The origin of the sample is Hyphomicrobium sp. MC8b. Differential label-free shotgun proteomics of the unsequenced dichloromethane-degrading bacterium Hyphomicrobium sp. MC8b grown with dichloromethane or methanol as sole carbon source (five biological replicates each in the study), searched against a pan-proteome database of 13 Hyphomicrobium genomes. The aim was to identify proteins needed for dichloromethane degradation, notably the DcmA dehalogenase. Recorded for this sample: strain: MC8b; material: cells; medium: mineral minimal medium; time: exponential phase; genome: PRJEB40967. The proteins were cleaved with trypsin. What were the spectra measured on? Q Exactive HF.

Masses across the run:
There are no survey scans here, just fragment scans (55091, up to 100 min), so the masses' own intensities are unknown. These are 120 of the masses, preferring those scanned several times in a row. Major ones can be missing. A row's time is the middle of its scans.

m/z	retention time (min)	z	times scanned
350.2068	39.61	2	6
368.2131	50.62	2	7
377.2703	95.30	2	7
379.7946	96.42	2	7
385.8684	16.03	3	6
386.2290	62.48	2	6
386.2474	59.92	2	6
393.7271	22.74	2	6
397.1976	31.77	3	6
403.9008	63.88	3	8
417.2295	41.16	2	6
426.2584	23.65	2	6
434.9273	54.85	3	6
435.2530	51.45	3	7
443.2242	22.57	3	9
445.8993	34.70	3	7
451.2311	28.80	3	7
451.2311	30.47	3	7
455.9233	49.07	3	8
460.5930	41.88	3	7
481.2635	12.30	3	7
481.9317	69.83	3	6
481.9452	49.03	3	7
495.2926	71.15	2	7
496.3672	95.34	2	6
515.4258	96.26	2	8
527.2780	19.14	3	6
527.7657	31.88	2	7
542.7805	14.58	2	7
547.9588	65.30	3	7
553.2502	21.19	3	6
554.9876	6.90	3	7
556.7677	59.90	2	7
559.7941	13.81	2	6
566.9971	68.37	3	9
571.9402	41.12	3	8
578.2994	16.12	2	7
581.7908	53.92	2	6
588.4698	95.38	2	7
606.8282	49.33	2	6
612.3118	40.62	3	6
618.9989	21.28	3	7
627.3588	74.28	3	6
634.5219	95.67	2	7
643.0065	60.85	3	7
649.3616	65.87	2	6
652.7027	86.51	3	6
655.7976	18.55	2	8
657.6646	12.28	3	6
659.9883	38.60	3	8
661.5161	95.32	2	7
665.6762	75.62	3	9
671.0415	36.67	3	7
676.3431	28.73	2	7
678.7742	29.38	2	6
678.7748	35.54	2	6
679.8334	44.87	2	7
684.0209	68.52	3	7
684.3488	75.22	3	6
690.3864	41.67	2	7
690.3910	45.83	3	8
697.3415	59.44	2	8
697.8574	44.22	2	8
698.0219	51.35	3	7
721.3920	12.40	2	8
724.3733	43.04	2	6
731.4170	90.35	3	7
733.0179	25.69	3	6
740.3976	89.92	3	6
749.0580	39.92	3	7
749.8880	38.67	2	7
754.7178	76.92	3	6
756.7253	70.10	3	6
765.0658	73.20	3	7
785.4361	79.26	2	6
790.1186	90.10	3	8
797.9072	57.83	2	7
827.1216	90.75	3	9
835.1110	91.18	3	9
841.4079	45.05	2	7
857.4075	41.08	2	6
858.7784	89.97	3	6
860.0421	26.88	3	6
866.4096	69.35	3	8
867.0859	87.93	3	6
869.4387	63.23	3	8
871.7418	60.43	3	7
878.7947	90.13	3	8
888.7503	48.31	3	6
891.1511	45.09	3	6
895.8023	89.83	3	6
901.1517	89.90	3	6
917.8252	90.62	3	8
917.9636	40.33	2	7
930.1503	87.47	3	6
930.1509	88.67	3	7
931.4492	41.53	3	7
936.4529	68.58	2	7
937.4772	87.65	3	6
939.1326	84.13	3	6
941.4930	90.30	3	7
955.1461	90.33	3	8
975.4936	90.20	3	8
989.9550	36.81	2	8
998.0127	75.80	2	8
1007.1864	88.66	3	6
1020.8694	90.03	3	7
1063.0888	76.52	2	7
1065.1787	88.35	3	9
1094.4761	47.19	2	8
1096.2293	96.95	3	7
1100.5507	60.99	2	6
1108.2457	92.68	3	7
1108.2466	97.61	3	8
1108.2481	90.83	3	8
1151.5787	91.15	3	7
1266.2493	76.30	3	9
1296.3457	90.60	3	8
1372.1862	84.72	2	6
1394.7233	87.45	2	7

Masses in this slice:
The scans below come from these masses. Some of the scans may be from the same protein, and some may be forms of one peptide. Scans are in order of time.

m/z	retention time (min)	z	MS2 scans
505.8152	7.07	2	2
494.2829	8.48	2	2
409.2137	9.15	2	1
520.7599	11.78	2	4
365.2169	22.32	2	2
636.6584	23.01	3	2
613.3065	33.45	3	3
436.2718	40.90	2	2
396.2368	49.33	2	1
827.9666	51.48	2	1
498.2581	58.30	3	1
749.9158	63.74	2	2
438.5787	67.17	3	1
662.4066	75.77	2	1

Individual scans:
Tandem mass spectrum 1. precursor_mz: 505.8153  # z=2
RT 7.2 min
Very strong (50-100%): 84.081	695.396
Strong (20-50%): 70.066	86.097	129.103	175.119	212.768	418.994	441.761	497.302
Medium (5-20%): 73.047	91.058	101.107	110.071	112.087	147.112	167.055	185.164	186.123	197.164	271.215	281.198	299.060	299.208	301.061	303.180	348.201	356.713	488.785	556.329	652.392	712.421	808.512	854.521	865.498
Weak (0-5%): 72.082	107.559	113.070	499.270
Possible identities:
- KGLPVRGQR - 85%
From: Small ribosomal subunit protein uS13 (rpsM, N0B7D9, Hyphomicrobium denitrificans)
Assigned peaks: 70.066 immonium P, 72.082 immonium V, 84.081 immonium K-NH3, 86.097 immonium L/I, 101.107 a1, 112.087 immonium R-NH3, 175.119 y1, 186.123 b2, 271.215 a3, 281.198 b3-H2O, 299.208 b3, 303.180 y2, 348.201 y6-NH3(2+), 356.713 y6(2+), 441.761 y8(2+), 497.302 prec-NH3(2+), 499.270 y4-NH3, 695.396 y6-NH3, 712.421 y6, 865.498 y8-NH3

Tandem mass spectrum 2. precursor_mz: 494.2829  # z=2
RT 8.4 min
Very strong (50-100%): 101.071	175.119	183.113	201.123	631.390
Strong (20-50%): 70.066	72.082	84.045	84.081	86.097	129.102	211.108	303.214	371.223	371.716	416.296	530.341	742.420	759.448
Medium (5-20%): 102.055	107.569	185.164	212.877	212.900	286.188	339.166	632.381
Possible identities:
- EVQTNIKR - 99%
From: Small ribosomal subunit protein uS13 (rpsM, N0B7D9, Hyphomicrobium denitrificans)
Assigned peaks: 72.082 immonium V, 84.045 immonium E-H2O, 84.081 immonium K-NH3, 86.097 immonium L/I, 101.071 immonium Q, 102.055 a1, 175.119 y1, 201.123 a2, 211.108 b2-H2O, 286.188 y2-NH3, 303.214 y2, 339.166 b3-H2O, 371.223 y6-H2O(2+), 371.716 y6-NH3(2+), 416.296 y3, 530.341 y4, 631.390 y5, 742.420 y6-NH3, 759.448 y6

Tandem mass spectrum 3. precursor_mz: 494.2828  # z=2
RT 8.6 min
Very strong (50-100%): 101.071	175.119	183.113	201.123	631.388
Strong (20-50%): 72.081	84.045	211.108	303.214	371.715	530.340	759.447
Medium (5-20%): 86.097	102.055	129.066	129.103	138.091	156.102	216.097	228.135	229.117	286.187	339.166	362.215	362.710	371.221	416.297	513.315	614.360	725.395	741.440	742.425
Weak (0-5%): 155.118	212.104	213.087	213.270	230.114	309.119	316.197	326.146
Same precursor as scan 2 and at about the same time. Shared peaks include scan 2's y1, y2, y3, y4, y5 and y6.
Possible identities:
- EVQTNIKR - 99%
From: Small ribosomal subunit protein uS13 (rpsM, N0B7D9, Hyphomicrobium denitrificans)
Assigned peaks: 72.081 immonium V, 84.045 immonium E-H2O, 86.097 immonium L/I, 101.071 immonium Q, 102.055 a1, 175.119 y1, 201.123 a2, 211.108 b2-H2O, 212.104 QT-H2O internal, 216.097 TN internal, 228.135 VQ internal, 229.117 b2, 230.114 QT internal, 286.187 y2-NH3, 303.214 y2, 316.197 y5(2+), 339.166 b3-H2O, 371.221 y6-H2O(2+), 371.715 y6-NH3(2+), 416.297 y3, 513.315 y4-NH3, 530.340 y4, 614.360 y5-NH3, 631.388 y5, 741.440 y6-H2O, 742.425 y6-NH3, 759.447 y6

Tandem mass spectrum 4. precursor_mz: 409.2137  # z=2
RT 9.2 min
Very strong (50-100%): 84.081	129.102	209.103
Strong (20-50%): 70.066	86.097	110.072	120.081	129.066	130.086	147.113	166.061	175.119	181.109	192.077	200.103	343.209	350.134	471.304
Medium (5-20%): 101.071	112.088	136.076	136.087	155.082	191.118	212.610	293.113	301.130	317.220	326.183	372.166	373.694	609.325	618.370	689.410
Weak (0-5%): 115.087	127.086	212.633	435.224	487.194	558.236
Possible identities:
- AHYEGIK - 99%
From: Non-heme chloroperoxidase (SAMN04488557_2975, A0A1I7NQU7, Hyphomicrobium facile)
Assigned peaks: 84.081 immonium K-NH3, 86.097 immonium L/I, 110.072 immonium H, 129.102 y1-H2O, 130.086 y1-NH3, 136.076 immonium Y, 147.113 y1, 181.109 a2, 209.103 b2, 317.220 y3, 350.134 YEG internal, 372.166 b3, 373.694 y6(2+), 487.194 HYEG internal, 558.236 b5, 609.325 y5
Probably mixed in: GAAFKPAR, charge 2, m/z 409.24; its peaks: 129.066 b2, 175.119 y1, 200.103 b3, 343.209 y3, 471.304 y4, 618.370 y5, 689.410 y6

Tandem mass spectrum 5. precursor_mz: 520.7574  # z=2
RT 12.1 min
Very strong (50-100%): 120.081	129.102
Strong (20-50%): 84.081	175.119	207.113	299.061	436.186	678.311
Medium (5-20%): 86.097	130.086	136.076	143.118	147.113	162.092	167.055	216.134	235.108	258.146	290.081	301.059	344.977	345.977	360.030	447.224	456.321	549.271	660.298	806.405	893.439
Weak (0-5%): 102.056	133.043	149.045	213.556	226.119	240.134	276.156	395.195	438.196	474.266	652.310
Possible identities:
- FSKEIC[Carbamidomethyl]EK - 99%
From: Small ribosomal subunit protein uS13 (rpsM, N0B7D9, Hyphomicrobium denitrificans) (or a close relative)
Assigned peaks: 84.081 immonium K-NH3, 86.097 immonium L/I, 102.056 immonium E, 120.081 immonium F, 129.102 y1-H2O, 130.086 y1-NH3, 133.043 immonium C(cam), 147.113 y1, 207.113 a2, 216.134 SK internal, 235.108 b2, 258.146 y2-H2O, 276.156 y2, 290.081 C[Carbamidomethyl]E internal, 395.195 y6-NH3(2+), 436.186 y3, 447.224 y7(2+), 549.271 y4, 660.298 y5-H2O, 678.311 y5, 806.405 y6, 893.439 y7

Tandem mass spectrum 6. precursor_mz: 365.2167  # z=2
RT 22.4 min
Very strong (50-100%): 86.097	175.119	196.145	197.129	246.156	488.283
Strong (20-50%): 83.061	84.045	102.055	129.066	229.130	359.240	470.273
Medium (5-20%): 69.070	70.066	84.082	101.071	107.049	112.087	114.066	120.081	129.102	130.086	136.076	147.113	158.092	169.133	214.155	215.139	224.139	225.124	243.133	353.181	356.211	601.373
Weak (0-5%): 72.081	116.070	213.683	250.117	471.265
Possible identities:
- AGIEIAR - 98%
From: MOSC domain-containing protein (SAMN04488557_3648, A0A1I7NU77, Hyphomicrobium facile)
Assigned peaks: 84.045 immonium E-H2O, 86.097 immonium L/I, 101.071 a2, 102.055 immonium E, 112.087 immonium R-NH3, 129.066 b2, 158.092 y1-NH3, 175.119 y1, 214.155 a3, 215.139 IE-CO internal, 224.139 b3-H2O, 225.124 IE-H2O internal, 229.130 y2-NH3, 243.133 IE internal, 246.156 y2, 353.181 b4-H2O, 356.211 prec-H2O(2+), 359.240 y3, 470.273 y4-H2O, 488.283 y4, 601.373 y5

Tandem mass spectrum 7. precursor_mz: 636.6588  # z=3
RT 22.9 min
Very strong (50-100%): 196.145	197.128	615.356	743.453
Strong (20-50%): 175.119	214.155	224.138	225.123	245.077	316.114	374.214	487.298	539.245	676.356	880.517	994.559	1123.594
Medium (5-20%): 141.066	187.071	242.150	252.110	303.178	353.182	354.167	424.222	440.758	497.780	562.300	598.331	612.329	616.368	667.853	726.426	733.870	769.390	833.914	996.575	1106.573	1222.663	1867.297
Possible identities:
- QLEADEVENHKQLAQR - 99%
Assigned peaks: 175.119 y1, 187.071 AD internal, 214.155 a2, 224.138 b2-H2O, 225.123 b2-NH3, 242.150 b2, 245.077 DE internal, 252.110 NH internal, 303.178 y2, 316.114 EAD internal, 353.182 b3-H2O, 354.167 b3-NH3, 374.214 y3, 424.222 b4-H2O, 440.758 y7(2+), 487.298 y4, 497.780 y8(2+), 539.245 b5-H2O, 562.300 y9(2+), 598.331 y5-NH3, 615.356 y5, 676.356 y11(2+), 726.426 y6-NH3, 733.870 y12(2+), 743.453 y6, 769.390 y13(2+), 833.914 y14(2+), 880.517 y7, 994.559 y8, 1106.573 y9-NH3, 1123.594 y9, 1222.663 y10

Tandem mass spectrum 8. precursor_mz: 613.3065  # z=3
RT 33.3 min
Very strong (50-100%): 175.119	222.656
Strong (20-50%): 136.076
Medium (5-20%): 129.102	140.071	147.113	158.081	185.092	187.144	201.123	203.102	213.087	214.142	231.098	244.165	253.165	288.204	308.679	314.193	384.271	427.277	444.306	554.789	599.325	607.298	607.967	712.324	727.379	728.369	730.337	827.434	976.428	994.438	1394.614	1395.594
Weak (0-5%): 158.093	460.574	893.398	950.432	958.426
Possible identities:
- ETIDRDYTVEGDLRR - 99%
From: Small ribosomal subunit protein uS13 (rpsM, N0B7D9, Hyphomicrobium denitrificans)
Assigned peaks: 136.076 immonium Y, 158.093 y1-NH3, 175.119 y1, 201.123 TV internal, 203.102 a2, 213.087 b2-H2O, 214.142 y3-NH3(2+), 222.656 y3(2+), 231.098 b2, 308.679 y5(2+), 314.193 y2-NH3, 427.277 y3-NH3, 444.306 y3, 554.789 y9(2+), 599.325 y5-NH3, 607.298 prec-H2O(3+), 712.324 b6-H2O, 727.379 y6-H2O, 728.369 y6-NH3, 730.337 b6, 827.434 y7-NH3, 893.398 b7, 976.428 b8-H2O, 994.438 b8, 1394.614 b12

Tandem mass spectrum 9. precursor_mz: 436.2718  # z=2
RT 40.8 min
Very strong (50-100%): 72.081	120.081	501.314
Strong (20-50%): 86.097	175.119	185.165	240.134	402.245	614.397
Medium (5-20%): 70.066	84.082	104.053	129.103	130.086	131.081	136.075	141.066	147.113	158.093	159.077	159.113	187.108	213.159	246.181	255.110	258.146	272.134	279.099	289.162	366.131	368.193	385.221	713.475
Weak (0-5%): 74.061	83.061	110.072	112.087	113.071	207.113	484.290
Possible identities:
- ASVLVLNR - 99%
From: a variant or close relative of Replication-associated recombination protein A (SAMN04488557_1595, A0A1I7NCZ0, Hyphomicrobium facile)
Assigned peaks: 72.081 immonium V, 86.097 immonium L/I, 112.087 immonium R-NH3, 131.081 a2, 141.066 b2-H2O, 158.093 y1-NH3, 159.077 b2, 159.113 SV-CO internal, 175.119 y1, 185.165 VL-CO internal, 187.108 SV internal, 213.159 VL internal, 240.134 b3-H2O, 258.146 b3, 272.134 y2-NH3, 289.162 y2, 385.221 y3-NH3, 402.245 y3, 484.290 y4-NH3, 501.314 y4, 614.397 y5, 713.475 y6

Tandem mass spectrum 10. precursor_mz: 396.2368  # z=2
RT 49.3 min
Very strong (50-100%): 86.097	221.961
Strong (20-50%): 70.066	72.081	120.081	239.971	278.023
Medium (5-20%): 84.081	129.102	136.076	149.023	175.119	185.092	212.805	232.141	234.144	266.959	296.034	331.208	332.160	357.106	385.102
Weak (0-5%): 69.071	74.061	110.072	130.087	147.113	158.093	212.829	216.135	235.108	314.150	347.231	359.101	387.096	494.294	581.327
Possible identities:
- IPSFLSK - 85%
From: MOSC domain-containing protein (SAMN04488557_3648, A0A1I7NU77, Hyphomicrobium facile)
Assigned peaks: 70.066 immonium P, 84.081 immonium K-NH3, 86.097 immonium L/I, 120.081 immonium F, 129.102 y1-H2O, 130.087 y1-NH3, 147.113 y1, 216.135 y2-H2O, 234.144 y2, 314.150 PSF-H2O internal, 332.160 PSF internal, 347.231 y3, 494.294 y4, 581.327 y5

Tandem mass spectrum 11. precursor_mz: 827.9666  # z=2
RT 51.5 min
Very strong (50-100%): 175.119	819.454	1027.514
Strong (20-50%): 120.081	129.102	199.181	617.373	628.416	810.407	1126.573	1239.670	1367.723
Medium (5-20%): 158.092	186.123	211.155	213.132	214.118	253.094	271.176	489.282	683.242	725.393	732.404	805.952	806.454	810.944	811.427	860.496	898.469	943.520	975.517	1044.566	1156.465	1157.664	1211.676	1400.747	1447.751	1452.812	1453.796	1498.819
Possible identities:
- RVNQLTDAEVLQIR - 99%
From: Small ribosomal subunit protein uS13 (rpsM, N0B7D9, Hyphomicrobium denitrificans)
Assigned peaks: 158.092 y1-NH3, 175.119 y1, 186.123 VN-CO internal, 214.118 VN internal, 271.176 y2-NH3, 628.416 y5, 810.407 b7-NH3, 819.454 prec-NH3(2+), 898.469 b8, 943.520 y8, 1027.514 b9, 1044.566 y9, 1126.573 b10, 1211.676 a11, 1239.670 b11, 1367.723 b12, 1498.819 y13

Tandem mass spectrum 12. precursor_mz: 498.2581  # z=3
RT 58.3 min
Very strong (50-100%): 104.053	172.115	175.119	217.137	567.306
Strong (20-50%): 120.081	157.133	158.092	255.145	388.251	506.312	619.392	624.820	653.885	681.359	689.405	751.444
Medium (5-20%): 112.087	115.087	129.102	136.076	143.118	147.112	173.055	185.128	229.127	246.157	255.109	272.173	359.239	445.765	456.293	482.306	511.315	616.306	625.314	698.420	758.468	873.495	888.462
Possible identities:
- MLDGGEDRLFIAR - 70%
- MLDGGEDRLFLAR - 30%
These differ only by I and L, which have the same mass.
From: Replication-associated recombination protein A (SAMN04488557_1595, A0A1I7NCZ0, Hyphomicrobium facile)
Assigned peaks (top candidate): 104.053 immonium M, 112.087 immonium R-NH3, 120.081 immonium F, 157.133 IA-CO internal, 158.092 y1-NH3, 173.055 DG internal, 175.119 y1, 185.128 IA internal, 217.137 a2, 229.127 y2-NH3, 246.157 y2, 359.239 y3, 388.251 y6(2+), 445.765 y7(2+), 506.312 y4, 567.306 y10(2+), 616.306 y11-NH3(2+), 619.392 y5, 624.820 y11(2+), 681.359 y12(2+), 758.468 y6-NH3, 873.495 y7-NH3

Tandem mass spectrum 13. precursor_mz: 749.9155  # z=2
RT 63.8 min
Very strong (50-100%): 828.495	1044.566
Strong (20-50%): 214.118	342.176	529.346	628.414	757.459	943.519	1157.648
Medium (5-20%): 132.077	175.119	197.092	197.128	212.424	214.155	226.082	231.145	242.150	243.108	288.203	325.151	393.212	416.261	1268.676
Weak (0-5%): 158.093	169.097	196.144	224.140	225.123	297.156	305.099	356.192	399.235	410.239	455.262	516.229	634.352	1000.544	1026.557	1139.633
Compared with scan 11, the neutral mass is about 156.10 Da lighter. Shared peaks include scan 11's y1, y5, y8 and y9.
Possible identities:
- VNQLTDAEVLQIR - 99%
From: Small ribosomal subunit protein uS13 (rpsM, N0B7D9, Hyphomicrobium denitrificans)
Assigned peaks: 158.093 y1-NH3, 175.119 y1, 197.092 b2-NH3, 214.118 b2, 214.155 QL-CO internal, 242.150 QL internal, 243.108 NQ internal, 288.203 y2, 325.151 b3-NH3, 342.176 b3, 356.192 NQL internal, 399.235 y3-NH3, 416.261 y3, 455.262 b4, 529.346 y4, 628.414 y5, 634.352 y11-H2O(2+), 757.459 y6, 828.495 y7, 943.519 y8, 1026.557 y9-H2O, 1044.566 y9, 1139.633 y10-H2O, 1157.648 y10, 1268.676 y11-NH3

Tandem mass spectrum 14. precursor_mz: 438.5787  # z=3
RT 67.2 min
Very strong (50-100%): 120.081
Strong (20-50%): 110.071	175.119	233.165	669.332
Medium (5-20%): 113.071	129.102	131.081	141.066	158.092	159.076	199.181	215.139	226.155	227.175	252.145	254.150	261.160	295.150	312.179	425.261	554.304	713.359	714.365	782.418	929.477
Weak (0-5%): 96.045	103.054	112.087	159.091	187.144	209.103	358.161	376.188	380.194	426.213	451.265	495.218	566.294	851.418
Possible identities:
- GTLLFIDEIHR - 99%
From: Replication-associated recombination protein A (SAMN04488557_1595, A0A1I7NCZ0, Hyphomicrobium facile)
Assigned peaks: 110.071 immonium H, 112.087 immonium R-NH3, 120.081 immonium F, 131.081 a2, 141.066 b2-H2O, 158.092 y1-NH3, 159.076 b2, 175.119 y1, 187.144 TL-CO internal, 199.181 LL-CO internal, 215.139 TL internal, 227.175 LL internal, 233.165 LF-CO internal, 254.150 b3-H2O, 261.160 LF internal, 295.150 y2-NH3, 312.179 y2, 358.161 IDE internal, 376.188 FID internal, 380.194 EIH internal, 425.261 y3, 495.218 DEIH internal, 554.304 y4, 669.332 y5, 782.418 y6, 929.477 y7

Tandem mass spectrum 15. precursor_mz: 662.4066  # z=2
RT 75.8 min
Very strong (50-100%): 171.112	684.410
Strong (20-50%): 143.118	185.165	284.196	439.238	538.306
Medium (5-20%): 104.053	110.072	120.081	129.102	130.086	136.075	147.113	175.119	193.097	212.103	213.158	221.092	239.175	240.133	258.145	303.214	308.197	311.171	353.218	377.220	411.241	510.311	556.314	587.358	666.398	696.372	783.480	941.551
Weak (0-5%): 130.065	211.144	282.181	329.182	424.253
Possible identities:
- AVLVSAVPPLMVK - 99%
From: Non-heme chloroperoxidase (SAMN04488557_2975, A0A1I7NQU7, Hyphomicrobium facile)
Assigned peaks: 104.053 immonium M, 129.102 y1-H2O, 130.086 y1-NH3, 143.118 a2, 147.113 y1, 171.112 b2, 185.165 VL-CO internal, 211.144 PL internal, 213.158 VL internal, 240.133 VSA-H2O internal, 258.145 VSA internal, 284.196 b3, 308.197 PPL internal, 377.220 y3, 439.238 PPLM internal, 538.306 PPLMV internal, 587.358 y5, 684.410 y6, 783.480 y7, 941.551 y9

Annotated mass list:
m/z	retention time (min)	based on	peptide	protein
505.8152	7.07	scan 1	KGLPVRGQR	rpsM
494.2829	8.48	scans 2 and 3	EVQTNIKR	rpsM
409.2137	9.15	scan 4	AHYEGIK	Non-heme chloroperoxidase (A0A1I7NQU7)
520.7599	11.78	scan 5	FSKEIC[Carbamidomethyl]EK	rpsM (or a close relative)
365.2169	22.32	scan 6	AGIEIAR	MOSC domain-containing protein (A0A1I7NU77)
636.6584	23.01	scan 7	QLEADEVENHKQLAQR	-
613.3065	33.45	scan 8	ETIDRDYTVEGDLRR	rpsM
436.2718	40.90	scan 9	ASVLVLNR	a variant or close relative of Replication-associated recombination protein A (A0A1I7NCZ0)
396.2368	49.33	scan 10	IPSFLSK	MOSC domain-containing protein (A0A1I7NU77)
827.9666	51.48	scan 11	RVNQLTDAEVLQIR	rpsM
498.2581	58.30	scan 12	MLDGGEDRLFIAR (I or L uncertain)	Replication-associated recombination protein A (A0A1I7NCZ0)
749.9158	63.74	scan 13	VNQLTDAEVLQIR	rpsM
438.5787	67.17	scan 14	GTLLFIDEIHR	Replication-associated recombination protein A (A0A1I7NCZ0)
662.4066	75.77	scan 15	AVLVSAVPPLMVK	Non-heme chloroperoxidase (A0A1I7NQU7)

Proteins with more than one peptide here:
- Scans 1, 2, 3, 5, 8, 11 and 13: 6 peptides of Small ribosomal subunit protein uS13 (rpsM, N0B7D9, Hyphomicrobium denitrificans). These scans cover residues 29-36, 44-80 and 94-102 of its 125 residues. 1 of the peptides could also come from a close relative.
- Scans 4 and 15: 2 peptides of Non-heme chloroperoxidase (SAMN04488557_2975, A0A1I7NQU7, Hyphomicrobium facile). These scans cover residues 120-132 and 197-203 of its 278 residues.
- Scans 6 and 10: 2 peptides of MOSC domain-containing protein (SAMN04488557_3648, A0A1I7NU77, Hyphomicrobium facile). These scans cover residues 92-98 and 223-229 of its 258 residues.
- Scans 9, 12 and 14: 3 peptides of Replication-associated recombination protein A (SAMN04488557_1595, A0A1I7NCZ0, Hyphomicrobium facile) or of its close relatives.